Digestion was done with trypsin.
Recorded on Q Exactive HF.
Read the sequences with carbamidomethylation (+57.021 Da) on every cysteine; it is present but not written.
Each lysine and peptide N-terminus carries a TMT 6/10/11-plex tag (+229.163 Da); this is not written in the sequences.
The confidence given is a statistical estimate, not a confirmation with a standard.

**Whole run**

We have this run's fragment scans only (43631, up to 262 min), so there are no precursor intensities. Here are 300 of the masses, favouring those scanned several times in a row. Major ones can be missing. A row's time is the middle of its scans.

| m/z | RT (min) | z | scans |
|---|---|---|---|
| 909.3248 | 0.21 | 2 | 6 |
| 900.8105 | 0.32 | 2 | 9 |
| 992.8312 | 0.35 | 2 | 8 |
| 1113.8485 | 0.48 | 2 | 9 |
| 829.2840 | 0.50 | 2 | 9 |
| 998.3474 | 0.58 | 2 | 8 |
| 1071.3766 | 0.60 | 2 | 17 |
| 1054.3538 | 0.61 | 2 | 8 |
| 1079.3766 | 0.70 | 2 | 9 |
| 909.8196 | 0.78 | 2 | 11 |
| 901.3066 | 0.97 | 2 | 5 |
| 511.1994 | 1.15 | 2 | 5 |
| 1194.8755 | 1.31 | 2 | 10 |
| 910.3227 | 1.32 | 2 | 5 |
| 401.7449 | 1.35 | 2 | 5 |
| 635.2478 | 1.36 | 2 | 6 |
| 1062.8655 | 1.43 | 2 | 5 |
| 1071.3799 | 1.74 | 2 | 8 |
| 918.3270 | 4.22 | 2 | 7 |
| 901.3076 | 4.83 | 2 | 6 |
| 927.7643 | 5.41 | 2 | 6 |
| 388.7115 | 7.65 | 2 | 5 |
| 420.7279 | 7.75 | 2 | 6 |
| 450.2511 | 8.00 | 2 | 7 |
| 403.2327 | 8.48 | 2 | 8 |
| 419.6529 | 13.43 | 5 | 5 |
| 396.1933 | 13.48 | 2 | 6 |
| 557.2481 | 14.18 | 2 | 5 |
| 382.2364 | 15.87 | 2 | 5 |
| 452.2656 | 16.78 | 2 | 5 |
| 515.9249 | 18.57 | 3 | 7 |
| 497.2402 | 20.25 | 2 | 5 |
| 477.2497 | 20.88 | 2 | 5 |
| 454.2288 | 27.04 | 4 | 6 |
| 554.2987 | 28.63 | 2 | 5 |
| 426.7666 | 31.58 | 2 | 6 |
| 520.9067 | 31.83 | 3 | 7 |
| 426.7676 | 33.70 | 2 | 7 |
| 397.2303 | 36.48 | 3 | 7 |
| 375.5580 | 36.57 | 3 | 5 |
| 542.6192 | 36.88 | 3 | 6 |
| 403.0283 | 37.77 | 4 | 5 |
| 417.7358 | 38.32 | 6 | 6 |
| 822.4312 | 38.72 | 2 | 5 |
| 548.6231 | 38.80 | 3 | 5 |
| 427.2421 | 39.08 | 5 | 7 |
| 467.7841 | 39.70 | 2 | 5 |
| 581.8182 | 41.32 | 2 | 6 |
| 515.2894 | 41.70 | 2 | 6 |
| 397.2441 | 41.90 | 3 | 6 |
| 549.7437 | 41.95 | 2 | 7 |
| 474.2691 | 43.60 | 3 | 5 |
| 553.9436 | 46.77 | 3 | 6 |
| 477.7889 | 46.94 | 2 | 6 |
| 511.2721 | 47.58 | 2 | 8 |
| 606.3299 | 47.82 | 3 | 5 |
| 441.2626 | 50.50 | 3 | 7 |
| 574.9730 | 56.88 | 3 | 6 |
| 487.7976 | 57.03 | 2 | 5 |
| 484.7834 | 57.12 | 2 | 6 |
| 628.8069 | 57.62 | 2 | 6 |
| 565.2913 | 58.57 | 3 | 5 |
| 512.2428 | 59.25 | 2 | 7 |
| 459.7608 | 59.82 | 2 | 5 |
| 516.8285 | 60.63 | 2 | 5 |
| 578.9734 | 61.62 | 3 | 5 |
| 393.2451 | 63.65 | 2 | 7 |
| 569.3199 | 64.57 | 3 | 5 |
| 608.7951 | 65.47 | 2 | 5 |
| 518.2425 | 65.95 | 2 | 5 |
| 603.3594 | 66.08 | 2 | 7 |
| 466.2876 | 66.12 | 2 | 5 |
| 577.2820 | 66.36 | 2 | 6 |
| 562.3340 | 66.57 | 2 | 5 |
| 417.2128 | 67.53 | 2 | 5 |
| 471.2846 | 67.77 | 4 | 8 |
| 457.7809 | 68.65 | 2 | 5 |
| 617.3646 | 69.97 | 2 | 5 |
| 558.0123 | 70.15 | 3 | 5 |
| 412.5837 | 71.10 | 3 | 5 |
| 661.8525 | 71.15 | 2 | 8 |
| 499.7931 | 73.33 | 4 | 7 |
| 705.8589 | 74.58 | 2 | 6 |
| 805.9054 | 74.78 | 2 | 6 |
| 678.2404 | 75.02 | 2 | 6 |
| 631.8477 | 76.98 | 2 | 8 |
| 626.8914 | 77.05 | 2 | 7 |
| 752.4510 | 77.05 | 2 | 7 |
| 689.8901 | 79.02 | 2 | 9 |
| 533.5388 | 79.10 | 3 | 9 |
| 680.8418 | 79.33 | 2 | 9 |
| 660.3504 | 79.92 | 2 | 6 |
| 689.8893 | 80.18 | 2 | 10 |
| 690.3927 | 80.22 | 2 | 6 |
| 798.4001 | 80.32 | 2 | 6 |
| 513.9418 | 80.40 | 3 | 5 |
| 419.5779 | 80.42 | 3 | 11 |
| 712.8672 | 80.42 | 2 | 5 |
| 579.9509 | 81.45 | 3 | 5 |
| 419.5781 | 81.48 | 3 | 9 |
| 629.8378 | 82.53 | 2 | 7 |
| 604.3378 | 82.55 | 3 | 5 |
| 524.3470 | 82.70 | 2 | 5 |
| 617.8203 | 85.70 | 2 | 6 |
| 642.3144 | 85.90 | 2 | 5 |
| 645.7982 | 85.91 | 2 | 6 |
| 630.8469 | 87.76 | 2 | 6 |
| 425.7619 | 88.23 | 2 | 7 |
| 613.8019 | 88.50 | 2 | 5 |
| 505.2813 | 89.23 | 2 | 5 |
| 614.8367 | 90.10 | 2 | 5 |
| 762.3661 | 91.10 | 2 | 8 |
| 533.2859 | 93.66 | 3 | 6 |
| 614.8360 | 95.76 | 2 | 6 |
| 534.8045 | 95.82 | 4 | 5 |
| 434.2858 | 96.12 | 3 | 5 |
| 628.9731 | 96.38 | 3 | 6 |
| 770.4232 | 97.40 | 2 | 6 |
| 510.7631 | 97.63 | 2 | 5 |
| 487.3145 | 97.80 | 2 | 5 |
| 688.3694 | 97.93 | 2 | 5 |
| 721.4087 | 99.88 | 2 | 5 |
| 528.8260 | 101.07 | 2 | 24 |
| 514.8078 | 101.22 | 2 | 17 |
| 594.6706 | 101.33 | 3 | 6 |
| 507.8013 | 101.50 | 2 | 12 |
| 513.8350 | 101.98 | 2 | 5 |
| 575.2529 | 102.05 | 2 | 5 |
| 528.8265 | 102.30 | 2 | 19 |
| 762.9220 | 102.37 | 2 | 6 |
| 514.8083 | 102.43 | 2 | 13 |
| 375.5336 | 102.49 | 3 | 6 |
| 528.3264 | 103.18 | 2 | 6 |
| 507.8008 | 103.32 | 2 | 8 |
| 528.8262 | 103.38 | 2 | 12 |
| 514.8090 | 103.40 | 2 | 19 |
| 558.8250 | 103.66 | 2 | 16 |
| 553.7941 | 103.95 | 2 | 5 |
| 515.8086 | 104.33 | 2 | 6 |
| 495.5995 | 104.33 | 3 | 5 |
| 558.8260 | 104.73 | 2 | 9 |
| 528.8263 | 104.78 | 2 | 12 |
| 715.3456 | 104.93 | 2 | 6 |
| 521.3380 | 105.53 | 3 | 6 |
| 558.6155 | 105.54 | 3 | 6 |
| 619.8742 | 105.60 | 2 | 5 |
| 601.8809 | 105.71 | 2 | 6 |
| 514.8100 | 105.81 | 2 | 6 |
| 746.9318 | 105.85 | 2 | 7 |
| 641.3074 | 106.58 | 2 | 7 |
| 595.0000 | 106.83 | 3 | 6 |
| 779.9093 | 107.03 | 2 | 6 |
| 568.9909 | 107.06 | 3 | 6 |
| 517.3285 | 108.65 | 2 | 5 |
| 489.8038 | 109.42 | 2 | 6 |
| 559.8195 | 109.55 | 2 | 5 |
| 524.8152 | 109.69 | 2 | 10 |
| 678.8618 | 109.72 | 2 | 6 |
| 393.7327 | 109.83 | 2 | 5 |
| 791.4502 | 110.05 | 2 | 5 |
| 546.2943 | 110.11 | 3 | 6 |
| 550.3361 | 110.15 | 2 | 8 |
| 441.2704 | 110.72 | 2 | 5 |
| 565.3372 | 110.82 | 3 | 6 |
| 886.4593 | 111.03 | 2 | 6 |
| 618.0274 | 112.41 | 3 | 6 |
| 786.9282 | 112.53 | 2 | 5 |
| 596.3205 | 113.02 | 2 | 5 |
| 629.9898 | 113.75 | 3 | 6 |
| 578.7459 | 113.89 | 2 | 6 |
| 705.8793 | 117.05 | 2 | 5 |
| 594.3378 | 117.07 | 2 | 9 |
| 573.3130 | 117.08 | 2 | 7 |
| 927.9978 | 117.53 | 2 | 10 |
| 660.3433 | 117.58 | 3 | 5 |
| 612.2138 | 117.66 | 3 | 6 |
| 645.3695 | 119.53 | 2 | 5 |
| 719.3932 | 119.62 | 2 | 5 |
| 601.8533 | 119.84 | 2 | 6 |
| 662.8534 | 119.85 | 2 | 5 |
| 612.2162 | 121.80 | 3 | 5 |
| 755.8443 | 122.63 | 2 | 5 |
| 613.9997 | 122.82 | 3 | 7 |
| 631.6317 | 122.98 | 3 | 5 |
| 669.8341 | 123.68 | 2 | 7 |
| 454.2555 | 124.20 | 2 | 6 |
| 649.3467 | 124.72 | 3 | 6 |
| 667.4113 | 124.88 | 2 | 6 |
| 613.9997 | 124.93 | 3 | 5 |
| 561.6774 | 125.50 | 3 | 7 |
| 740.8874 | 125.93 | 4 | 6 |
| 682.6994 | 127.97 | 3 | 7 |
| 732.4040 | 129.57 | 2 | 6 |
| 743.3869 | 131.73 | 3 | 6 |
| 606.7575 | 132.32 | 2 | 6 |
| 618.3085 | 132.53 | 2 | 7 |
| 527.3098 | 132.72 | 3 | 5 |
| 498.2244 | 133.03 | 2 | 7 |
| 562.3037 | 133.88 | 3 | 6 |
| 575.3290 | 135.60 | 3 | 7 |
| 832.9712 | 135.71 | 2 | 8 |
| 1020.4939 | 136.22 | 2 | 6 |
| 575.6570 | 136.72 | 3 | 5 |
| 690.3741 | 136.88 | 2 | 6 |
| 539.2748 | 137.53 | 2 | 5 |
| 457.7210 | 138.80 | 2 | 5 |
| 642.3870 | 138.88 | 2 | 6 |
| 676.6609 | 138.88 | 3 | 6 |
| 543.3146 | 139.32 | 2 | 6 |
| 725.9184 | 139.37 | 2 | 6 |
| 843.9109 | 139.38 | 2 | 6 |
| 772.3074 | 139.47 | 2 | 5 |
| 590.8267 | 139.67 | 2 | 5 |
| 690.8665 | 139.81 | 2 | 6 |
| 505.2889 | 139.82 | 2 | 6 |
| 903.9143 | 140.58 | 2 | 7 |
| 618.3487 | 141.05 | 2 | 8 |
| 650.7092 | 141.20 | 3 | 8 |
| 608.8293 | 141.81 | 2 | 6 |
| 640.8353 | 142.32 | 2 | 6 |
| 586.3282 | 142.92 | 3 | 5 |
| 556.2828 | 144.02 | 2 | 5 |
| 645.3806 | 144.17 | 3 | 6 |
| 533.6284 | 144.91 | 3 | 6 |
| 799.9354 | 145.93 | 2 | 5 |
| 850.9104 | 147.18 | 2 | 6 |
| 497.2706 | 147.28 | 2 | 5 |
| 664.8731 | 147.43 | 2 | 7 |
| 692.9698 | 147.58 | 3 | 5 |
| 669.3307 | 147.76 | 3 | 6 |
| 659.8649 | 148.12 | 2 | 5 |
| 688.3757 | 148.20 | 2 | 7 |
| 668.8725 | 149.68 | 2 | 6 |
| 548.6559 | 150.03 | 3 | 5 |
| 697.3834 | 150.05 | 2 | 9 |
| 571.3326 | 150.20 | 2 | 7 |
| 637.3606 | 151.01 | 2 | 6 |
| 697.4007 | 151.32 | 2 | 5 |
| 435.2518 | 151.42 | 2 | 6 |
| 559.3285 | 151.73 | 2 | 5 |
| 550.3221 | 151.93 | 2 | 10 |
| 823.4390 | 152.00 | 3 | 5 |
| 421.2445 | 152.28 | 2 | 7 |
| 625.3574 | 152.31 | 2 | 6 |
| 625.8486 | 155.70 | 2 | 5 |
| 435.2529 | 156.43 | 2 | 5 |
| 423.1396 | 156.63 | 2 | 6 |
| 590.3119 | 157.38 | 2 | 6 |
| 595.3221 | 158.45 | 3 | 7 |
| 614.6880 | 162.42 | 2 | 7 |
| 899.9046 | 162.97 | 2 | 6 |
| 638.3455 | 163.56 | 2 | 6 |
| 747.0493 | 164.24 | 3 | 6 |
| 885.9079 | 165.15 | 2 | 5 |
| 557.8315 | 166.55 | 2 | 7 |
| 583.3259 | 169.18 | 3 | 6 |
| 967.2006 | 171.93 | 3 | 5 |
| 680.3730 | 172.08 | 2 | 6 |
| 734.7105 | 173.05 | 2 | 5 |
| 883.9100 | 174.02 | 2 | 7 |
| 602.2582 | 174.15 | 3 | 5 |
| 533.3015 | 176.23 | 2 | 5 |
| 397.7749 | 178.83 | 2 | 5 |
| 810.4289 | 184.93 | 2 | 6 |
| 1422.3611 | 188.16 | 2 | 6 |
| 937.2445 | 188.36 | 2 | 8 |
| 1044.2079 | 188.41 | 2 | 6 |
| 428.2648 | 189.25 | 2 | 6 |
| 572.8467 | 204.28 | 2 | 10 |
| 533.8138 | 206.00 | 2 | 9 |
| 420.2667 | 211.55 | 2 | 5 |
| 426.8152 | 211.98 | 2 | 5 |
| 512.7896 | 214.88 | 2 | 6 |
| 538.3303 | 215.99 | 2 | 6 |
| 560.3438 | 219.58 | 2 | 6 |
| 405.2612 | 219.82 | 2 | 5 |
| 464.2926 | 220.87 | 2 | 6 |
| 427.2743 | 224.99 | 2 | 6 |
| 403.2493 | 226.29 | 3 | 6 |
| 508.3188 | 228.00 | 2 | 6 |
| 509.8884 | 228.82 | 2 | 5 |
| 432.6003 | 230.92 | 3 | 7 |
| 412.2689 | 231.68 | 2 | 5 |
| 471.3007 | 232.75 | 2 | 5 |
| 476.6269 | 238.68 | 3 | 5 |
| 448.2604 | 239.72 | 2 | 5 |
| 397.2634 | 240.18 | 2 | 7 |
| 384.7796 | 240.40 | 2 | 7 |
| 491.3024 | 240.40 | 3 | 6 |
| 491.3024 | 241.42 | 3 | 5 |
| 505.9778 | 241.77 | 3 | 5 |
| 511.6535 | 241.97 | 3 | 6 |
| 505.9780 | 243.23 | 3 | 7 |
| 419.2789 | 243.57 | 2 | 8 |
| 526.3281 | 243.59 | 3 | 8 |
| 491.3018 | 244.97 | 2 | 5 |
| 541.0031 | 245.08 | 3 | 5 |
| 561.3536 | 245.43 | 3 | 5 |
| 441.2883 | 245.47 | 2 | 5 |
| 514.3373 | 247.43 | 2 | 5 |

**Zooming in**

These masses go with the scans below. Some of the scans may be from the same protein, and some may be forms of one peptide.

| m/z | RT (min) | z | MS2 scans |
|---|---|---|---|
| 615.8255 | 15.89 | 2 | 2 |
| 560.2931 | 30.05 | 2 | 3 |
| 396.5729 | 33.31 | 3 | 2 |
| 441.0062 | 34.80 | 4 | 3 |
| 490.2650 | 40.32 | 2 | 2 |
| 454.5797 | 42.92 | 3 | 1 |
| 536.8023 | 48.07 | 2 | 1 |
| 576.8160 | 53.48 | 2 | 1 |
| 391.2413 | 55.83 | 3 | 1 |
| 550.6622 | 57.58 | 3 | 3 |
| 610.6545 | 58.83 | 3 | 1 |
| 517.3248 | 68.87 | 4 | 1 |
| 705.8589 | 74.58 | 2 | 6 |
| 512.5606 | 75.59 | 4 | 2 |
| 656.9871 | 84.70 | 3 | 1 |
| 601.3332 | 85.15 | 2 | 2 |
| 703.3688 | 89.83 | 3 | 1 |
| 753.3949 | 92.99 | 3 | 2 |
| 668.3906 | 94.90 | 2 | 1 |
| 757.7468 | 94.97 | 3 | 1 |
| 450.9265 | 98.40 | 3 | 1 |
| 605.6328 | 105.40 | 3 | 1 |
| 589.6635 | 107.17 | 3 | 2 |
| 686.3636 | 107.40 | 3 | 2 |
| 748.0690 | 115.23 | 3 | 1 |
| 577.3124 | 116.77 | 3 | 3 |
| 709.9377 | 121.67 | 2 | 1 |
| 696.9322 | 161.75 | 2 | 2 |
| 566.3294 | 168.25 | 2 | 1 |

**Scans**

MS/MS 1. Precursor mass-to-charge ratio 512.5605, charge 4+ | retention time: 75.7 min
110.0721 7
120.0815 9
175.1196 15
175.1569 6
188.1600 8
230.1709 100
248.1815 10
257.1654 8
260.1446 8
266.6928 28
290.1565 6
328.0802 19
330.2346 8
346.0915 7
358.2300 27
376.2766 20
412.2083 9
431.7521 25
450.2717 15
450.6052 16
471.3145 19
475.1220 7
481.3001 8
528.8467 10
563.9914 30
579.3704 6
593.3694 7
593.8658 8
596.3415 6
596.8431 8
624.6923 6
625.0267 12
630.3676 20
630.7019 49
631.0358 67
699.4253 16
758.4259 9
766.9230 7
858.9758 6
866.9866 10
Peak labels: 376.28 -> y1 +K; 266.69 -> y2^2 +R; 431.75 -> y5^2 +TND; 450.27 -> y7^3 +KE; 358.23 -> b1 +Q; 471.31 -> b2 +L; 699.43 -> b4 +ID; 528.85 -> b5^2 +K; 593.37 -> b6^2 +E; 758.43 -> b9^2 +TND; 330.23 -> a1; 230.17 -> cleaved tag; 450.61 -> y7^3 13C; 593.87 -> b6^2 13C
Putative peptide: QLIDKETNDRK
P(correct): 99%

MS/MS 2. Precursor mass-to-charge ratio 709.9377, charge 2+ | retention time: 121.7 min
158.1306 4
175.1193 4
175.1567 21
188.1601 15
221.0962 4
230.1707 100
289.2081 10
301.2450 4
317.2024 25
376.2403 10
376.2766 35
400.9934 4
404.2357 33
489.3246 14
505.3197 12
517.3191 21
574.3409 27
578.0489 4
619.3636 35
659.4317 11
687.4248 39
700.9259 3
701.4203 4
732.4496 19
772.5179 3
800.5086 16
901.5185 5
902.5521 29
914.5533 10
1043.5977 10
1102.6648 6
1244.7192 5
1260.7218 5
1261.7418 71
Peak labels: 376.28 -> y1 +K; 505.32 -> y2 +E; 619.36 -> y3 +N; 732.45 -> y4 +I; 902.55 -> y6 +GL; 1102.66 -> y8 +SI; 317.20 -> b1 +S; 404.24 -> b2 +S; 517.32 -> b3 +I; 574.34 -> b4 +G; 687.42 -> b5 +L; 800.51 -> b6 +I; 914.55 -> b7 +N; 1043.60 -> b8 +E; 289.21 -> a1; 376.24 -> a2; 489.32 -> a3; 659.43 -> a5; 772.52 -> a6; 700.93 -> precursor-H2O^2; 701.42 -> precursor-NH3^2; 230.17 -> cleaved tag
Putative peptide: SSIGLINEK
P(correct): 99%

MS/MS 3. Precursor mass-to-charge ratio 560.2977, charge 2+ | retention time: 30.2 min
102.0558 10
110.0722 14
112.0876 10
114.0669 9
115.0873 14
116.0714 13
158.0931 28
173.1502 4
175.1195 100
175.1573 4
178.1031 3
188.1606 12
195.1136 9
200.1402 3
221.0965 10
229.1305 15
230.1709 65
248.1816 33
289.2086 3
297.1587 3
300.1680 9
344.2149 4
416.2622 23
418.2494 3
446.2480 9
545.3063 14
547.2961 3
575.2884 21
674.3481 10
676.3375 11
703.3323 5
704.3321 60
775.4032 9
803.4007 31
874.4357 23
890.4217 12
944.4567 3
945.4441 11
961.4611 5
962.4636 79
Peak labels: 175.12 -> y1 +R; 416.26 -> y4 +VAA; 545.31 -> y5 +E; 674.35 -> y6 +E; 446.25 -> b2 +SE; 575.29 -> b3 +E; 704.33 -> b4 +E; 803.40 -> b5 +V; 874.44 -> b6 +A; 158.09 -> y1-NH3; 229.13 -> y2-NH3; 300.17 -> y3-NH3; 289.21 -> a1; 418.25 -> a2; 547.30 -> a3; 676.34 -> a4; 775.40 -> a5; 102.06 -> imm. E; 112.09 -> imm. R-NH3; 230.17 -> cleaved tag
Putative peptide: SEEEVAAR
P(correct): 99%

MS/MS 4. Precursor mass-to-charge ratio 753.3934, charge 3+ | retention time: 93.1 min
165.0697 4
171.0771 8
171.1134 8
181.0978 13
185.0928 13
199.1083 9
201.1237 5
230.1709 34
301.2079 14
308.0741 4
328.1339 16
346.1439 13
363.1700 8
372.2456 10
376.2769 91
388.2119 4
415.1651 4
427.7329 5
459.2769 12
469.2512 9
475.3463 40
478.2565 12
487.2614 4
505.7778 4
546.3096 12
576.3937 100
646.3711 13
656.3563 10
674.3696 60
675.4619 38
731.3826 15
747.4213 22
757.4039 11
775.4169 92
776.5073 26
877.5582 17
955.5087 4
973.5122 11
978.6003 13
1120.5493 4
Peak labels: 376.28 -> y1 +K; 475.35 -> y2 +V; 576.39 -> y3 +T; 675.46 -> y4 +V; 776.51 -> y5 +T; 877.56 -> y6 +T; 978.60 -> y7 +T; 301.21 -> b1 +A; 372.25 -> b2 +A; 459.28 -> b3 +S; 546.31 -> b4 +S; 674.37 -> b5 +Q; 775.42 -> b6 +T; 973.51 -> b8 +PT; 1120.55 -> b9 +M(+15.99); 656.36 -> b5-H2O; 757.40 -> b6-H2O; 955.51 -> b8-H2O; 646.37 -> a5; 747.42 -> a6; 171.11 -> int. TP-CO; 181.10 -> int. TP-H2O; 199.11 -> int. TP; 201.12 -> int. TV; 308.07 -> int. M(+15.99)C; 328.13 -> int. PTM(+15.99)-H2O; 346.14 -> int. PTM(+15.99); 230.17 -> cleaved tag
Putative peptide: AASSQTPTM(+15.99)CTTTVTVK
P(correct): 90%

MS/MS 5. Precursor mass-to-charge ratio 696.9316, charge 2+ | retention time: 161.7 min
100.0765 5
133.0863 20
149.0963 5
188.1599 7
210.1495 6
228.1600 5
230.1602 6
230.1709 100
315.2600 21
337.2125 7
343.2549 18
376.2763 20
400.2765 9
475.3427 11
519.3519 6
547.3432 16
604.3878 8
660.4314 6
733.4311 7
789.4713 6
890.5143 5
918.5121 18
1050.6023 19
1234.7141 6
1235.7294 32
Peak labels: 376.28 -> y1 +K; 475.34 -> y2 +V; 604.39 -> y3 +E; 733.43 -> y4 +E; 1050.60 -> y7 +GFI; 343.25 -> b1 +I; 400.28 -> b2 +G; 547.34 -> b3 +F; 660.43 -> b4 +I; 789.47 -> b5 +E; 918.51 -> b6 +E; 315.26 -> a1; 519.35 -> a3; 890.51 -> a6; 230.17 -> cleaved tag
Putative peptide: IGFIEEVK
P(correct): 99%

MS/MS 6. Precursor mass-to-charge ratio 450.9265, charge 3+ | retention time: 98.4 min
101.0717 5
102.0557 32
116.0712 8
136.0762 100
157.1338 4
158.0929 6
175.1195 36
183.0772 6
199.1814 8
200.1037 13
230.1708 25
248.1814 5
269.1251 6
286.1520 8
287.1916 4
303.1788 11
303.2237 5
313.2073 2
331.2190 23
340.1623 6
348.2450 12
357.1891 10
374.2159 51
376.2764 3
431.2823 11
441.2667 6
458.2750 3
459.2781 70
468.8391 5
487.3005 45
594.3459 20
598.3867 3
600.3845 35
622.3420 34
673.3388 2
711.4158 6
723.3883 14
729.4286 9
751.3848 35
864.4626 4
Peak labels: 175.12 -> y1 +R; 303.18 -> y2 +Q; 374.22 -> y3 +A; 487.30 -> y4 +I; 600.38 -> y5 +L; 729.43 -> y6 +E; 331.22 -> b1 +T; 459.28 -> b2 +Q; 622.34 -> b3 +Y; 751.38 -> b4 +E; 864.46 -> b5 +L; 158.09 -> y1-NH3; 286.15 -> y2-NH3; 357.19 -> y3-NH3; 711.42 -> y6-H2O; 441.27 -> b2-H2O; 303.22 -> a1; 431.28 -> a2; 594.35 -> a3; 723.39 -> a4; 200.10 -> int. AQ; 101.07 -> imm. Q; 102.06 -> imm. E; 136.08 -> imm. Y; 230.17 -> cleaved tag
Putative peptide: TQYELIAQR
P(correct): 99%

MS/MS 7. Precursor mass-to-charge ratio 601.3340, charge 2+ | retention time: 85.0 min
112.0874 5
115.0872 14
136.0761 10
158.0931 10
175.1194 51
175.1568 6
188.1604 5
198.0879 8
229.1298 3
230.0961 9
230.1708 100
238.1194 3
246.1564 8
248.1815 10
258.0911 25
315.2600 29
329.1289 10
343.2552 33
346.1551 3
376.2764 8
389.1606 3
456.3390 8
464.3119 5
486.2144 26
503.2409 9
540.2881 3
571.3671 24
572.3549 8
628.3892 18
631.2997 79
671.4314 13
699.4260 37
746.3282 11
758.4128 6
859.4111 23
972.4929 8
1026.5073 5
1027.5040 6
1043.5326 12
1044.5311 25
Peak labels: 175.12 -> y1 +R; 246.16 -> y2 +A; 503.24 -> y4 +PC; 631.30 -> y6 +GA; 746.33 -> y7 +D; 859.41 -> y8 +I; 343.26 -> b1 +I; 456.34 -> b2 +I; 571.37 -> b3 +D; 628.39 -> b4 +G; 699.43 -> b5 +A; 158.09 -> y1-NH3; 229.13 -> y2-NH3; 389.16 -> y3-NH3; 486.21 -> y4-NH3; 315.26 -> a1; 671.43 -> a5; 230.10 -> int. PC-CO; 258.09 -> int. PC; 329.13 -> int. APC; 112.09 -> imm. R-NH3; 230.17 -> cleaved tag
Putative peptide: IIDGAPCAR
P(correct): 99%

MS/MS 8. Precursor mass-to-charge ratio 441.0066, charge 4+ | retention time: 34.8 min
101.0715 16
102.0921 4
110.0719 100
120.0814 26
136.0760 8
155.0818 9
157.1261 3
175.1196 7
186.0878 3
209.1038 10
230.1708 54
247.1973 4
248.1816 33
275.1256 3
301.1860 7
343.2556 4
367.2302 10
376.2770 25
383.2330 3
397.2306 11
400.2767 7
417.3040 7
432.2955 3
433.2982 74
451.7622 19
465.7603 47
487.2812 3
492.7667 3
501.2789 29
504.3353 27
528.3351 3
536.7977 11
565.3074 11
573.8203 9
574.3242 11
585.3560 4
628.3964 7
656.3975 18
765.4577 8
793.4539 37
Peak labels: 376.28 -> y1 +K; 433.30 -> y2 +G; 504.34 -> y3 +A; 343.26 -> b1 +L; 400.28 -> b2 +G; 528.34 -> b3 +Q; 585.36 -> b4 +G; 656.40 -> b5 +A; 793.45 -> b6 +H; 397.23 -> b6^2; 465.76 -> b7^2 +H; 501.28 -> b8^2 +A; 536.80 -> b9^2 +A; 565.31 -> b10^2 +G; 492.77 -> b8-NH3^2; 628.40 -> a5; 765.46 -> a6; 186.09 -> int. GQ; 209.10 -> int. AH; 275.13 -> int. HH; 101.07 -> imm. Q; 110.07 -> imm. H; 230.17 -> cleaved tag
Putative peptide: LGQGAHHAAGQAGK
P(correct): 99%

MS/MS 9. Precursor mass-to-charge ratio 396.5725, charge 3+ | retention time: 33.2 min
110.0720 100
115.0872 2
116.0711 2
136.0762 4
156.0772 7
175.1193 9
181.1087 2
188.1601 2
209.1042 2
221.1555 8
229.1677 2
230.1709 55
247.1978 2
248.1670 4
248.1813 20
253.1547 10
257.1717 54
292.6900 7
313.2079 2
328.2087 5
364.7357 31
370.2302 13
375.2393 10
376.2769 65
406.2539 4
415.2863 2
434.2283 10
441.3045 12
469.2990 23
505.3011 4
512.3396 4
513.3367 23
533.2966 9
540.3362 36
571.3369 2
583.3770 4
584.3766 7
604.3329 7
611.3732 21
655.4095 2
Peak labels: 376.28 -> y1 +K; 513.34 -> y2 +H; 257.17 -> y2^2; 584.38 -> y3 +A; 292.69 -> y3^2; 655.41 -> y4 +A; 328.21 -> y4^2; 406.25 -> y6^2 +GV; 434.23 -> b2 +M(+15.99)G; 533.30 -> b3 +V; 604.33 -> b4 +A; 370.23 -> b2-CH4SO; 469.30 -> b3-CH4SO; 540.34 -> b4-CH4SO; 611.37 -> b5-CH4SO; 505.30 -> a3; 375.24 -> precursor-CH4SO^3; 181.11 -> int. AH-CO; 209.10 -> int. AH; 110.07 -> imm. H; 230.17 -> cleaved tag
Putative peptide: M(+15.99)GVAAHK
P(correct): 99%

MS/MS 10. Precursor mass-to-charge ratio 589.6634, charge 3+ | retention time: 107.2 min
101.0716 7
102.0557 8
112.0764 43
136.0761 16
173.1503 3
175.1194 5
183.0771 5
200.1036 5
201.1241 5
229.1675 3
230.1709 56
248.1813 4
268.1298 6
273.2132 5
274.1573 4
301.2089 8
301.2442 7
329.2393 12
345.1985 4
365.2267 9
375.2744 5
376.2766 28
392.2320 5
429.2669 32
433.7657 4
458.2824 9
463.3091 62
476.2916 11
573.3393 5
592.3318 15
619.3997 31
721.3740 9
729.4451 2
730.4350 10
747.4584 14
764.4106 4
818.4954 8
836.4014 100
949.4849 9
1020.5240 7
Peak labels: 376.28 -> y1 +K; 463.31 -> y2 +S; 301.21 -> b1 +A; 429.27 -> b2 +Q; 592.33 -> b3 +Y; 721.37 -> b4 +E; 836.40 -> b5 +D; 949.48 -> b6 +I; 1020.52 -> b7 +A; 273.21 -> a1; 200.10 -> int. AQ; 101.07 -> imm. Q; 102.06 -> imm. E; 136.08 -> imm. Y; 230.17 -> cleaved tag
Putative peptide: AQYEDIAQRSK
P(correct): 90%

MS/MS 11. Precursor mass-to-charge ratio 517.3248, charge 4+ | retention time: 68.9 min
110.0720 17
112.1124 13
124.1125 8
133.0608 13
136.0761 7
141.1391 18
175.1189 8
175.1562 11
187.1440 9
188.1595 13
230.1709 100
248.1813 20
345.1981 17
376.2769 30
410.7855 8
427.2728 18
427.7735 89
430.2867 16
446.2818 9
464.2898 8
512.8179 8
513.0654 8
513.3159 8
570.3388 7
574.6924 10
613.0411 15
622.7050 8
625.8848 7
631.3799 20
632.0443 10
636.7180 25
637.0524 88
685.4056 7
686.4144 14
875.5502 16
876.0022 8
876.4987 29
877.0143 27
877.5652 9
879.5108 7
Peak labels: 376.28 -> y1 +K; 410.79 -> y3^2 +SK; 625.88 -> y7^2; 574.69 -> y9^3 +KN; 345.20 -> b1 +D; 512.82 -> precursor-H2O^4; 513.07 -> precursor-NH3^4; 230.17 -> cleaved tag; 513.32 -> precursor-NH3^4 13C
Putative peptide: DKNTDTLSKK
P(correct): 90%

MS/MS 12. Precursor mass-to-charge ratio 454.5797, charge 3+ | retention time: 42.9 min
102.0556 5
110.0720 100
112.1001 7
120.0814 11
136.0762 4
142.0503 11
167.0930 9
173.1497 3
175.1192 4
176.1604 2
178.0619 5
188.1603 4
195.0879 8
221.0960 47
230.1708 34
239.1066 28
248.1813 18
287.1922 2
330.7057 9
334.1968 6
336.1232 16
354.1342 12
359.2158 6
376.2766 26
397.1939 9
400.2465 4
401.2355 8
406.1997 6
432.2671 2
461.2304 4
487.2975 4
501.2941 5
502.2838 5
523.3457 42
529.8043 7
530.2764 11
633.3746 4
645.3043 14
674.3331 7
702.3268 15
Peak labels: 376.28 -> y1 +K; 523.35 -> y2 +F; 330.71 -> y3^2 +H; 359.22 -> y4^2 +G; 287.19 -> b1 +G; 401.24 -> b2 +N; 530.28 -> b3 +E; 645.30 -> b4 +N(+0.98); 702.33 -> b5 +G; 502.28 -> a3; 674.33 -> a5; 167.09 -> int. GH-CO; 195.09 -> int. GH; 102.06 -> imm. E; 110.07 -> imm. H; 120.08 -> imm. F; 230.17 -> cleaved tag
Putative peptide: GNEN(+0.98)GHFK
P(correct): 99%

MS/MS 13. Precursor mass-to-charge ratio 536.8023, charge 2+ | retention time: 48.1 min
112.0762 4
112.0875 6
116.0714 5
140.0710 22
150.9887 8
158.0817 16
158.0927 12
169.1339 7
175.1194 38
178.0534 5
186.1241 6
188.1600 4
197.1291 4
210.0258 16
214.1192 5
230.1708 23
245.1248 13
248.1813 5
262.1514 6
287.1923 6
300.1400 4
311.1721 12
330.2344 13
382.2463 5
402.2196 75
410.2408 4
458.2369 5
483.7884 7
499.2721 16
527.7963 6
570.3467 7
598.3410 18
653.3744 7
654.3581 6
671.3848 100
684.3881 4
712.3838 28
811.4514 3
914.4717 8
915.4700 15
Peak labels: 175.12 -> y1 +R; 262.15 -> y2 +S; 671.38 -> y6; 287.19 -> b1 +G; 402.22 -> b2 +D; 499.27 -> b3 +P; 598.34 -> b4 +V; 712.38 -> b5 +N; 811.45 -> b6 +V; 158.09 -> y1-NH3; 245.12 -> y2-NH3; 458.24 -> y4-NH3; 653.37 -> y6-H2O; 654.36 -> y6-NH3; 570.35 -> a4; 684.39 -> a5; 527.80 -> precursor-H2O^2; 169.13 -> int. PV-CO; 186.12 -> int. VN-CO; 197.13 -> int. PV; 214.12 -> int. VN; 311.17 -> int. PVN; 410.24 -> int. PVNV; 112.09 -> imm. R-NH3; 230.17 -> cleaved tag
Putative peptide: GDPVNVSR
P(correct): 99%

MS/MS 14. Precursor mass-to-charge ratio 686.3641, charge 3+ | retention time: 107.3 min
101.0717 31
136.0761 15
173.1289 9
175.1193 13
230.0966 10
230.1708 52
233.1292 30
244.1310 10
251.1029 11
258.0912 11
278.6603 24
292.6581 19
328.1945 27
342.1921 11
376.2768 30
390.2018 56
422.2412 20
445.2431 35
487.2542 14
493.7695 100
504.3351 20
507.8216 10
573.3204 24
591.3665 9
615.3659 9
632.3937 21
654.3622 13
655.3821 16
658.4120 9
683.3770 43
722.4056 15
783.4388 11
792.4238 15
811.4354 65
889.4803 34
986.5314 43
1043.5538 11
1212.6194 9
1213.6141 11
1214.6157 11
Peak labels: 376.28 -> y1 +K; 504.34 -> y2 +Q; 632.39 -> y3 +Q; 792.42 -> y4 +C; 889.48 -> y5 +P; 445.24 -> y5^2; 986.53 -> y6 +P; 493.77 -> y6^2; 390.20 -> b1 +C; 487.25 -> b2 +P; 683.38 -> b4 +PV; 811.44 -> b5 +Q; 615.37 -> y3-NH3; 655.38 -> a4; 783.44 -> a5; 230.10 -> int. PC-CO; 258.09 -> int. PC; 422.24 -> int. PPVQ; 101.07 -> imm. Q; 136.08 -> imm. Y; 230.17 -> cleaved tag
Putative peptide: CPPVQPYPPCQQK
P(correct): 99%

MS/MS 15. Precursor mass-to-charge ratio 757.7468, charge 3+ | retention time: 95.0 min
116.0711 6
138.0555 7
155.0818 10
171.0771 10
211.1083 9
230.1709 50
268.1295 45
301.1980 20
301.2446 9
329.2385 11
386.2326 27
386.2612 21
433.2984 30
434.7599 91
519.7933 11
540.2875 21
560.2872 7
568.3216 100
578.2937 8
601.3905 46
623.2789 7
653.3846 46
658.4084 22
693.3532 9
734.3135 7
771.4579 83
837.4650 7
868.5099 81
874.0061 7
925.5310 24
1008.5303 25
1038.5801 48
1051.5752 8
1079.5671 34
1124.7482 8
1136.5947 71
Peak labels: 433.30 -> y2 +GK; 601.39 -> y4 +PA; 301.20 -> y4^2; 658.41 -> y5 +G; 771.46 -> y6 +P(+15.99); 386.23 -> y6^2; 868.51 -> y7 +P; 434.76 -> y7^2; 925.53 -> y8 +G; 1038.58 -> y9 +P(+15.99); 519.79 -> y9^2; 568.32 -> y10^2 +P; 329.24 -> b1 +V; 386.26 -> b2 +G; 653.38 -> b5 +PP(+15.99)G; 837.47 -> b7 +PS; 1008.53 -> b9 +GN; 1079.57 -> b10 +A; 1136.59 -> b11 +G; 301.24 -> a1; 1051.58 -> a10; 155.08 -> int. GP; 171.08 -> int. P(+15.99)G; 211.11 -> int. PP(+15.99); 268.13 -> int. GPP(+15.99); 230.17 -> cleaved tag
Putative peptide: VGPP(+15.99)GPSGNAGPP(+15.99)GPP(+15.99)GPAGK
P(correct): 70%

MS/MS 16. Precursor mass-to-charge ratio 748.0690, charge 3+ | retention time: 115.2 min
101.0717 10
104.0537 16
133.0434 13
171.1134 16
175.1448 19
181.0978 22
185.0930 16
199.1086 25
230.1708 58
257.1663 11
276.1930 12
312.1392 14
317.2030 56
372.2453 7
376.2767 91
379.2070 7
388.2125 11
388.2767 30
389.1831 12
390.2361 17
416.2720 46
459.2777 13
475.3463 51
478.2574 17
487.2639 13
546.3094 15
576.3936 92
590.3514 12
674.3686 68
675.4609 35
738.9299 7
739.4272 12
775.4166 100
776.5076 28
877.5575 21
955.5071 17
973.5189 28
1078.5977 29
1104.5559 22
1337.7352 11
Compared with scan 4, the neutral mass is about 15.97 Da lighter. The peaks in common include that scan's b6, b8, y1, y2, y3, y4, y5 and y6. Moved by the same mass: that scan's b9 to 1104.56.
Peak labels: 376.28 -> y1 +K; 475.35 -> y2 +V; 576.39 -> y3 +T; 675.46 -> y4 +V; 776.51 -> y5 +T; 877.56 -> y6 +T; 372.25 -> b2 +AA; 459.28 -> b3 +S; 546.31 -> b4 +S; 674.37 -> b5 +Q; 775.42 -> b6 +T; 973.52 -> b8 +PT; 1104.56 -> b9 +M; 955.51 -> b8-H2O; 171.11 -> int. TP-CO; 181.10 -> int. TP-H2O; 199.11 -> int. TP; 101.07 -> imm. Q; 104.05 -> imm. M; 133.04 -> imm. C(cam); 230.17 -> cleaved tag
Putative peptide: AASSQTPTMCTTTVTVK
P(correct): 99%

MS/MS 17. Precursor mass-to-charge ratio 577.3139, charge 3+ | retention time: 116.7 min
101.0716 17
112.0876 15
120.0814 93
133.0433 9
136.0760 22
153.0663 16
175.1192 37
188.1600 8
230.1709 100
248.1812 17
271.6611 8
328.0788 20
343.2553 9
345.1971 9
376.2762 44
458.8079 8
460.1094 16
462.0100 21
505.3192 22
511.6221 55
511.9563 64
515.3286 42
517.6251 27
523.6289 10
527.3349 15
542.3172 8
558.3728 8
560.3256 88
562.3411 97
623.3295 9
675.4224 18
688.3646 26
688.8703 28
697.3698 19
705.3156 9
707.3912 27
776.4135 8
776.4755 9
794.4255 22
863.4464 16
Peak labels: 376.28 -> y1 +K; 505.32 -> y2 +E; 562.34 -> y3 +G; 675.42 -> y4 +L; 776.48 -> y5 +T; 560.33 -> b3 +TTQ; 707.39 -> b4 +F; 794.43 -> b5 +S; 542.32 -> b3-H2O; 776.41 -> b5-H2O; 101.07 -> imm. Q; 120.08 -> imm. F; 133.04 -> imm. C(cam); 230.17 -> cleaved tag
Putative peptide: TTQFSCTLGEK
P(correct): 99%

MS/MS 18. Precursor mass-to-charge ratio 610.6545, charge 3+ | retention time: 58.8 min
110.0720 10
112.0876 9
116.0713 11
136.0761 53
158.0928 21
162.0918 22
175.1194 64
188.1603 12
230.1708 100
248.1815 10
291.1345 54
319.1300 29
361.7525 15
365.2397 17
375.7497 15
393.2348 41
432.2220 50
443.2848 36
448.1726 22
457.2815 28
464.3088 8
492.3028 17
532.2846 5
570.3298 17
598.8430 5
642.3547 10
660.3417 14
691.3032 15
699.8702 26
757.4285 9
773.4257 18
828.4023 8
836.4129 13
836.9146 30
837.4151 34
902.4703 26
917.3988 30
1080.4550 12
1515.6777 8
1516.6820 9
Peak labels: 175.12 -> y1 +R; 432.22 -> y3 +QE; 691.30 -> y6 +GSD; 917.40 -> y8 +PE; 1080.46 -> y9 +Y; 393.23 -> b1 +Y; 375.75 -> b2^2 +K; 457.28 -> b3^2 +Y; 570.33 -> b5^2 +PE; 598.84 -> b6^2 +G; 642.35 -> b7^2 +S; 699.87 -> b8^2 +D; 158.09 -> y1-NH3; 365.24 -> a1; 112.09 -> imm. R-NH3; 136.08 -> imm. Y; 230.17 -> cleaved tag
Putative peptide: YKYPEGSDQER
P(correct): 99%

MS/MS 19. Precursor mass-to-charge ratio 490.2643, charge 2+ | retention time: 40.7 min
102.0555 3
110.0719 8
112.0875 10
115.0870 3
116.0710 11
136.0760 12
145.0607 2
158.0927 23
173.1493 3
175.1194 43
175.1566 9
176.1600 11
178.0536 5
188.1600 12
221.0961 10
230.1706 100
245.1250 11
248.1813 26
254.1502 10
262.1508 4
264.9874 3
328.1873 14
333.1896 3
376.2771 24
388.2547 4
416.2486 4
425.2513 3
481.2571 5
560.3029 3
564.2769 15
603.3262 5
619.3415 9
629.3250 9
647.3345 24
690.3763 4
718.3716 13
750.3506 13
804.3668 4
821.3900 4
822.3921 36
Peak labels: 175.12 -> y1 +R; 262.15 -> y2 +S; 333.19 -> y3 +A; 564.28 -> y6 +SGS; 416.25 -> b1 +W; 560.30 -> b3 +SG; 647.33 -> b4 +S; 718.37 -> b5 +A; 158.09 -> y1-NH3; 245.13 -> y2-NH3; 629.33 -> b4-H2O; 388.25 -> a1; 619.34 -> a4; 690.38 -> a5; 481.26 -> precursor-H2O^2; 112.09 -> imm. R-NH3; 230.17 -> cleaved tag
Putative peptide: WSGSASR
P(correct): 95%

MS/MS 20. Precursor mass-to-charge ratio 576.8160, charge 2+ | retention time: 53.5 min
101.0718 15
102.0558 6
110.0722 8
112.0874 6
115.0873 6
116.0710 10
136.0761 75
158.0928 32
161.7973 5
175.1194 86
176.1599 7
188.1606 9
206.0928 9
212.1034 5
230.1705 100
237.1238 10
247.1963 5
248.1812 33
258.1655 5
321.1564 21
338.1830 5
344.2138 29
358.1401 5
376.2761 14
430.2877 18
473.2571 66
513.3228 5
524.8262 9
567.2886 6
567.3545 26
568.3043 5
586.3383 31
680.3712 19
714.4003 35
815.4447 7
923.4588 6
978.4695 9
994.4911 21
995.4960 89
Peak labels: 175.12 -> y1 +R; 338.18 -> y2 +Y; 567.29 -> y5 +AGT; 680.37 -> y6 +L; 473.26 -> b2 +QD; 586.34 -> b3 +L; 714.40 -> b5 +AG; 815.44 -> b6 +T; 158.09 -> y1-NH3; 321.16 -> y2-NH3; 568.30 -> precursor-NH3^2; 101.07 -> imm. Q; 112.09 -> imm. R-NH3; 136.08 -> imm. Y; 230.17 -> cleaved tag
Putative peptide: QDLAGTYR
P(correct): 95%

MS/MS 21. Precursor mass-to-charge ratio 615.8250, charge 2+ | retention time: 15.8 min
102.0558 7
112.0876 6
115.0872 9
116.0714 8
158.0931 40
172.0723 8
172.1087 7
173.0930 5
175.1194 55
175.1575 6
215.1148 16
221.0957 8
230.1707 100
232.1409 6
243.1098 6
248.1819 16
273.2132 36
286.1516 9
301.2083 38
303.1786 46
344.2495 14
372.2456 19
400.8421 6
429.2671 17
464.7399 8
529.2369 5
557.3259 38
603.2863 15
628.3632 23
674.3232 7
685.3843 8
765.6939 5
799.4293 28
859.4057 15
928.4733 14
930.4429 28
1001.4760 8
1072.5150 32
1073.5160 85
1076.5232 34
Peak labels: 175.12 -> y1 +R; 232.14 -> y2 +G; 303.18 -> y3 +A; 603.29 -> y6 +GNE; 674.32 -> y7 +A; 859.41 -> y9 +GQ; 930.44 -> y10 +A; 301.21 -> b1 +A; 372.25 -> b2 +A; 429.27 -> b3 +G; 557.33 -> b4 +Q; 628.36 -> b5 +A; 685.38 -> b6 +G; 799.43 -> b7 +N; 928.47 -> b8 +E; 158.09 -> y1-NH3; 215.11 -> y2-NH3; 286.15 -> y3-NH3; 529.24 -> y5-NH3; 273.21 -> a1; 344.25 -> a2; 172.07 -> int. GN; 243.11 -> int. AGN; 102.06 -> imm. E; 112.09 -> imm. R-NH3; 230.17 -> cleaved tag
Putative peptide: AAGQAGNEAGR
P(correct): 99%

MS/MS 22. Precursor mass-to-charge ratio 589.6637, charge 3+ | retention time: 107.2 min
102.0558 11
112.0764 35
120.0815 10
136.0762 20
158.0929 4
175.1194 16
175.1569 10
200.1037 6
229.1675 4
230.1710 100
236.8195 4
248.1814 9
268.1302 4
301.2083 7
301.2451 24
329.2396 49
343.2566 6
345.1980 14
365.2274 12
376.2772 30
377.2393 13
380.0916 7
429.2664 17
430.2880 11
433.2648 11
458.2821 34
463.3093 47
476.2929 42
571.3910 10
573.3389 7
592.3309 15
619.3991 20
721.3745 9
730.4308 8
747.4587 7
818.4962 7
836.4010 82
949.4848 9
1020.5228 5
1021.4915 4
Same precursor as scan 10 and at about the same time. Shared peaks include scan 10's b2, b3, b4, b5, b6, b7, y1 and y2.
Peak labels: 376.28 -> y1 +K; 463.31 -> y2 +S; 301.21 -> b1 +A; 429.27 -> b2 +Q; 592.33 -> b3 +Y; 721.37 -> b4 +E; 836.40 -> b5 +D; 949.48 -> b6 +I; 1020.52 -> b7 +A; 102.06 -> imm. E; 136.08 -> imm. Y; 230.17 -> cleaved tag
Putative peptide: AQYEDIAQRSK
P(correct): 99%

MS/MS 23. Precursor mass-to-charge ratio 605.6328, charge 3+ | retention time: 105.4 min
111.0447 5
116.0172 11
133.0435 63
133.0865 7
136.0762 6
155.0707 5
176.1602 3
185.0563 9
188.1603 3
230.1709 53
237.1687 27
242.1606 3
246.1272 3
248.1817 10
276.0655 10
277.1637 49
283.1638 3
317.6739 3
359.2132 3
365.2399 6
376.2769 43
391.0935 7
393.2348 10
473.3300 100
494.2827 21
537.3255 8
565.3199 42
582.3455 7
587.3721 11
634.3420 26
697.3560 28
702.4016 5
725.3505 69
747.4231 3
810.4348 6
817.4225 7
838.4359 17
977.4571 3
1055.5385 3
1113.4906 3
Peak labels: 376.28 -> y1 +K; 473.33 -> y2 +P; 237.17 -> y2^2; 587.37 -> y3 +N; 702.40 -> y4 +D; 817.42 -> y5 +D; 977.46 -> y6 +C; 393.23 -> b1 +Y; 494.28 -> b2 +T; 565.32 -> b3 +A; 725.35 -> b4 +C; 838.44 -> b5 +L; 1113.49 -> b7 +CD; 365.24 -> a1; 537.33 -> a3; 697.36 -> a4; 276.07 -> int. CD; 391.09 -> int. CDD; 133.04 -> imm. C(cam); 136.08 -> imm. Y; 230.17 -> cleaved tag
Putative peptide: YTACLCDDNPK
P(correct): 99%

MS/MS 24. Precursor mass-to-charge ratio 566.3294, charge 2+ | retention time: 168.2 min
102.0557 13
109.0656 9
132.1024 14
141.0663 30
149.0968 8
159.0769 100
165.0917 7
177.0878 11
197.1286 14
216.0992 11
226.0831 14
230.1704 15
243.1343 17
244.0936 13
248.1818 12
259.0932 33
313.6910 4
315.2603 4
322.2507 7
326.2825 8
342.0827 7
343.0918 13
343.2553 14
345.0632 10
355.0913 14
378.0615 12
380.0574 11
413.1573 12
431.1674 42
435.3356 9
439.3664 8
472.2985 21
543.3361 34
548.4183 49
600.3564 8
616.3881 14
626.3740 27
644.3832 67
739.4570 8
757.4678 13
Peak labels: 132.10 -> y1 +L; 343.26 -> b1 +L; 472.30 -> b2 +E; 543.34 -> b3 +A; 644.38 -> b4 +T; 757.47 -> b5 +I; 243.13 -> y2-H2O; 626.37 -> b4-H2O; 739.46 -> b5-H2O; 315.26 -> a1; 616.39 -> a4; 102.06 -> imm. E; 230.17 -> cleaved tag
Putative peptide: LEATINEL
P(correct): 99%

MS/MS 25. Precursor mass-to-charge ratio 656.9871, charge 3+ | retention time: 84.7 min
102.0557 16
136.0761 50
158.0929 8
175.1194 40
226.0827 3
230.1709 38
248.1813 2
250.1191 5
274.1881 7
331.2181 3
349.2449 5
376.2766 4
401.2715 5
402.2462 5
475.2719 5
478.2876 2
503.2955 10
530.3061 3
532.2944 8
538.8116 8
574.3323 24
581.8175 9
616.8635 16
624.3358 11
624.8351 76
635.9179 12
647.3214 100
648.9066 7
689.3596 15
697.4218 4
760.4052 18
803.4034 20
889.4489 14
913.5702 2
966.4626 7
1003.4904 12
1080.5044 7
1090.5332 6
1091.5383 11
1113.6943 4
Peak labels: 175.12 -> y1 +R; 274.19 -> y2 +V; 402.25 -> y3 +Q; 503.30 -> y4 +T; 574.33 -> y5 +A; 689.36 -> y6 +D; 803.40 -> y7 +N; 966.46 -> y8 +Y; 1080.50 -> y9 +N; 331.22 -> b1 +T; 475.27 -> b3 +GS; 532.29 -> b4 +G; 647.32 -> b5 +D; 760.41 -> b6 +I; 889.45 -> b7 +E; 1003.49 -> b8 +N; 158.09 -> y1-NH3; 102.06 -> imm. E; 136.08 -> imm. Y; 230.17 -> cleaved tag
Putative peptide: TGSGDIENYNDATQVR
P(correct): 99%

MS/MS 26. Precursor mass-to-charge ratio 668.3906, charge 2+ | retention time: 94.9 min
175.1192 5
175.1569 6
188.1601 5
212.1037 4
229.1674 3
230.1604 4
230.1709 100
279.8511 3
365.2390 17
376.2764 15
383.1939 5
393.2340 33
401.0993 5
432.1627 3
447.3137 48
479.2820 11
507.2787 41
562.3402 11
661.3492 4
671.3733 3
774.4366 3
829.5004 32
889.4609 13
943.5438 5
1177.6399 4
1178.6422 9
Peak labels: 376.28 -> y1 +K; 447.31 -> y2 +A; 562.34 -> y3 +D; 829.50 -> y6 +PGL; 943.54 -> y7 +N; 393.23 -> b1 +Y; 507.28 -> b2 +N; 661.35 -> b4 +PG; 774.44 -> b5 +L; 889.46 -> b6 +D; 365.24 -> a1; 479.28 -> a2; 212.10 -> int. NP; 383.19 -> int. PGLD; 230.17 -> cleaved tag
Putative peptide: YNPGLDAK
P(correct): 99%

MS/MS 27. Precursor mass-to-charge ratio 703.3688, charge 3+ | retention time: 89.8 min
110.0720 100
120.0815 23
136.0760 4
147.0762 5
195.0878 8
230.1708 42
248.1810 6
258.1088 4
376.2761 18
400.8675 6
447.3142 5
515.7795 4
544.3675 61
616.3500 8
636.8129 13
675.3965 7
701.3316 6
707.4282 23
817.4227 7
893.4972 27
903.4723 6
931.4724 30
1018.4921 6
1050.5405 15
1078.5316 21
Peak labels: 376.28 -> y1 +K; 447.31 -> y2 +A; 544.37 -> y3 +P; 707.43 -> y4 +Y; 893.50 -> y6 +GE; 515.78 -> y7^2 +H; 616.35 -> b4; 817.42 -> b7 +SGG; 931.47 -> b8 +N; 1078.53 -> b9 +F; 636.81 -> b11^2 +HG; 701.33 -> b12^2 +E; 903.47 -> a8; 1050.54 -> a9; 195.09 -> int. HG; 110.07 -> imm. H; 120.08 -> imm. F; 136.08 -> imm. Y; 230.17 -> cleaved tag
Putative peptide: GETVSGGNFHGEYPAK
P(correct): 99%

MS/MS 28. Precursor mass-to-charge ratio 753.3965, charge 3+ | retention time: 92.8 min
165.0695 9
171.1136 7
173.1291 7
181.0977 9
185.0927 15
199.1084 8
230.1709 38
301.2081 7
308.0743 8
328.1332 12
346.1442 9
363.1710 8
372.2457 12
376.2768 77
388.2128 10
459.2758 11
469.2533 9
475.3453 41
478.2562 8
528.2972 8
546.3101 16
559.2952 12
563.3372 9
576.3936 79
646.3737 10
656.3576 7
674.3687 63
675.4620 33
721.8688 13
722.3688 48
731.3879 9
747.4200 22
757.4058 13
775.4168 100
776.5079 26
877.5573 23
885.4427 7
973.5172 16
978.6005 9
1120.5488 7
Same precursor as scan 4 and at about the same time. Shared peaks include that scan's b9, y1, y2, y3, y4, y5, y6 and y7.
Peak labels: 376.28 -> y1 +K; 475.35 -> y2 +V; 576.39 -> y3 +T; 675.46 -> y4 +V; 776.51 -> y5 +T; 877.56 -> y6 +T; 978.60 -> y7 +T; 301.21 -> b1 +A; 372.25 -> b2 +A; 459.28 -> b3 +S; 546.31 -> b4 +S; 674.37 -> b5 +Q; 775.42 -> b6 +T; 973.52 -> b8 +PT; 1120.55 -> b9 +M(+15.99); 528.30 -> b4-H2O; 656.36 -> b5-H2O; 757.41 -> b6-H2O; 646.37 -> a5; 747.42 -> a6; 171.11 -> int. TP-CO; 181.10 -> int. TP-H2O; 199.11 -> int. TP; 308.07 -> int. M(+15.99)C; 328.13 -> int. PTM(+15.99)-H2O; 346.14 -> int. PTM(+15.99); 230.17 -> cleaved tag
Putative peptide: AASSQTPTM(+15.99)CTTTVTVK
P(correct): 99%

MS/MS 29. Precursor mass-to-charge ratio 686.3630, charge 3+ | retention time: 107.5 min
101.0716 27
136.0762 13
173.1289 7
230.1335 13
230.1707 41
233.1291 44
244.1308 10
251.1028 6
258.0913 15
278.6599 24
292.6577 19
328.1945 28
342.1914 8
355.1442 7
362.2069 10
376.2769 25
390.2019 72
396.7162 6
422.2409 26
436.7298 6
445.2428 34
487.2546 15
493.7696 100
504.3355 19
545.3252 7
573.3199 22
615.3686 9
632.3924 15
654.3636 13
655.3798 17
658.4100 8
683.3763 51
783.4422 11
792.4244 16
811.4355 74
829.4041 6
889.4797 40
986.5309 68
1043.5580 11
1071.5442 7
The same precursor as scan 14 and at about the same time. Recurring here: scan 14's y1, y2, y3, y4, y5, y5^2, y6 and y6^2.
Peak labels: 376.28 -> y1 +K; 504.34 -> y2 +Q; 632.39 -> y3 +Q; 792.42 -> y4 +C; 396.72 -> y4^2; 889.48 -> y5 +P; 445.24 -> y5^2; 986.53 -> y6 +P; 493.77 -> y6^2; 390.20 -> b1 +C; 487.25 -> b2 +P; 683.38 -> b4 +PV; 811.44 -> b5 +Q; 1071.54 -> b7 +PY; 615.37 -> y3-NH3; 436.73 -> y5-NH3^2; 362.21 -> a1; 655.38 -> a4; 783.44 -> a5; 1043.56 -> a7; 258.09 -> int. PC; 355.14 -> int. PPC; 422.24 -> int. PPVQ; 101.07 -> imm. Q; 136.08 -> imm. Y; 230.17 -> cleaved tag
Putative peptide: CPPVQPYPPCQQK
P(correct): 99%

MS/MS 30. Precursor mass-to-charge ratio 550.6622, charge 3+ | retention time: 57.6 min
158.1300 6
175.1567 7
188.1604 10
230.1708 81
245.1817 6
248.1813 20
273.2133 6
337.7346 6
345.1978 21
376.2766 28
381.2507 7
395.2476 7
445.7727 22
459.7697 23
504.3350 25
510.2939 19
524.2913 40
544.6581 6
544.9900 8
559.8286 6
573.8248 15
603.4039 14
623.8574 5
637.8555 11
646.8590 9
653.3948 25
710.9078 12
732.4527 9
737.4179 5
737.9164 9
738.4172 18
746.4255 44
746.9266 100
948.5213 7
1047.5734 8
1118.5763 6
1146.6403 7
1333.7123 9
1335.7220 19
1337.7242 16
Peak labels: 376.28 -> y1 +K; 504.34 -> y2 +Q; 603.40 -> y3 +V; 732.45 -> y4 +E; 948.52 -> y6 +SE; 653.39 -> y7^2 +K; 345.20 -> b1 +D; 395.25 -> b3^2 +KS; 459.77 -> b4^2 +E; 1047.57 -> b5 +E; 524.29 -> b5^2; 1146.64 -> b6 +V; 573.82 -> b6^2; 637.86 -> b7^2 +Q; 544.66 -> precursor-H2O^3; 544.99 -> precursor-NH3^3; 230.17 -> cleaved tag
Putative peptide: DKSEEVQK
P(correct): 99%

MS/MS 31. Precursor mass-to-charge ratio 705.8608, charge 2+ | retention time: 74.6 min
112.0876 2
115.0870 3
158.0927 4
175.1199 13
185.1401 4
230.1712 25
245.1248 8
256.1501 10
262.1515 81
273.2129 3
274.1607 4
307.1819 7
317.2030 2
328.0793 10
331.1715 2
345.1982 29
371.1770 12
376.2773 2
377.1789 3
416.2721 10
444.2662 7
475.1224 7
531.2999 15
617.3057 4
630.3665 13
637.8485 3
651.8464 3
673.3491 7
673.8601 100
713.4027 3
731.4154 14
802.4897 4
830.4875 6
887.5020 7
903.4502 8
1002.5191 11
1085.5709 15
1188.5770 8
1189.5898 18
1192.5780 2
Peak labels: 175.12 -> y1 +R; 262.15 -> y2 +S; 377.18 -> y3 +D; 345.20 -> b1 +D; 444.27 -> b2 +V; 531.30 -> b3 +S; 630.37 -> b4 +V; 731.42 -> b5 +T; 830.49 -> b6 +V; 887.50 -> b7 +G; 158.09 -> y1-NH3; 245.12 -> y2-NH3; 903.45 -> y9-CH4SO; 1002.52 -> y10-CH4SO; 713.40 -> b5-H2O; 1085.57 -> b9-CH4SO; 317.20 -> a1; 416.27 -> a2; 802.49 -> a6; 673.86 -> precursor-CH4SO^2; 112.09 -> imm. R-NH3; 230.17 -> cleaved tag
Putative peptide: DVSVTVGM(+15.99)DSR
P(correct): 99%

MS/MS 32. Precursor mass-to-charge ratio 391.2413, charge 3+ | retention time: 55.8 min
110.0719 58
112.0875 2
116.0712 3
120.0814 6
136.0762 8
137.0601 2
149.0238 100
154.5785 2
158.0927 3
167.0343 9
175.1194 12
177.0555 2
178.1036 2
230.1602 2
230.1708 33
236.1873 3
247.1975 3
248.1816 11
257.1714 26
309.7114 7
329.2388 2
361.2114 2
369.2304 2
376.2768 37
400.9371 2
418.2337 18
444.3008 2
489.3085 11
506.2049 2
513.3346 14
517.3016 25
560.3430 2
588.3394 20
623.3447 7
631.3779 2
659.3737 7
Relative to scan 9, this peptide measures about 15.99 Da lighter. Shared peaks include scan 9's y1, y2 and y2^2. Shifted by that mass: that scan's b2 to 418.23, b3 to 517.30, b4 to 588.34.
Peak labels: 376.28 -> y1 +K; 513.33 -> y2 +H; 257.17 -> y2^2; 361.21 -> b1 +M; 418.23 -> b2 +G; 517.30 -> b3 +V; 588.34 -> b4 +A; 659.37 -> b5 +A; 369.23 -> y5-NH3^2; 489.31 -> a3; 560.34 -> a4; 631.38 -> a5; 110.07 -> imm. H; 230.17 -> cleaved tag
Putative peptide: MGVAAHK
P(correct): 99%

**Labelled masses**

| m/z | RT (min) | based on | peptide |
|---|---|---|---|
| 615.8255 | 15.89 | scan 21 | AAGQAGNEAGR |
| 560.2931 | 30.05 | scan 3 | SEEEVAAR |
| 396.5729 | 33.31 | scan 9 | M(+15.99)GVAAHK |
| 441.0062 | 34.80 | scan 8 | LGQGAHHAAGQAGK |
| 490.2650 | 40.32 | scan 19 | WSGSASR |
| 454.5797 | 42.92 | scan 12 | GNEN(+0.98)GHFK |
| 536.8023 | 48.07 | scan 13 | GDPVNVSR |
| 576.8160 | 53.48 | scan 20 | QDLAGTYR |
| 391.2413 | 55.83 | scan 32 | MGVAAHK |
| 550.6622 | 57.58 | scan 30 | DKSEEVQK |
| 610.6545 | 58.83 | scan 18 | YKYPEGSDQER |
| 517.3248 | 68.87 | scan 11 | DKNTDTLSKK |
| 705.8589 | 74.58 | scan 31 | DVSVTVGM(+15.99)DSR |
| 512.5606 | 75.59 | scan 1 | QLIDKETNDRK |
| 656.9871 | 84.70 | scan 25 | TGSGDIENYNDATQVR |
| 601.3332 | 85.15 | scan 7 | IIDGAPCAR |
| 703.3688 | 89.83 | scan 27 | GETVSGGNFHGEYPAK |
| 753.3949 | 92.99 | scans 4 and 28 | AASSQTPTM(+15.99)CTTTVTVK |
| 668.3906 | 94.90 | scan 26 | YNPGLDAK |
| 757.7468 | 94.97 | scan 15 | VGPP(+15.99)GPSGNAGPP(+15.99)GPP(+15.99)GPAGK (uncertain) |
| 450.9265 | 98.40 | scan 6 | TQYELIAQR |
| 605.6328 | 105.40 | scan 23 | YTACLCDDNPK |
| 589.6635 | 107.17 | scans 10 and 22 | AQYEDIAQRSK |
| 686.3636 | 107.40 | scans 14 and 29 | CPPVQPYPPCQQK |
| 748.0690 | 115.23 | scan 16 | AASSQTPTMCTTTVTVK |
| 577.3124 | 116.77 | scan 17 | TTQFSCTLGEK |
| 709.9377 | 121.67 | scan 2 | SSIGLINEK |
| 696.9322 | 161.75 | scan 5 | IGFIEEVK |
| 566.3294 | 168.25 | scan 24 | LEATINEL |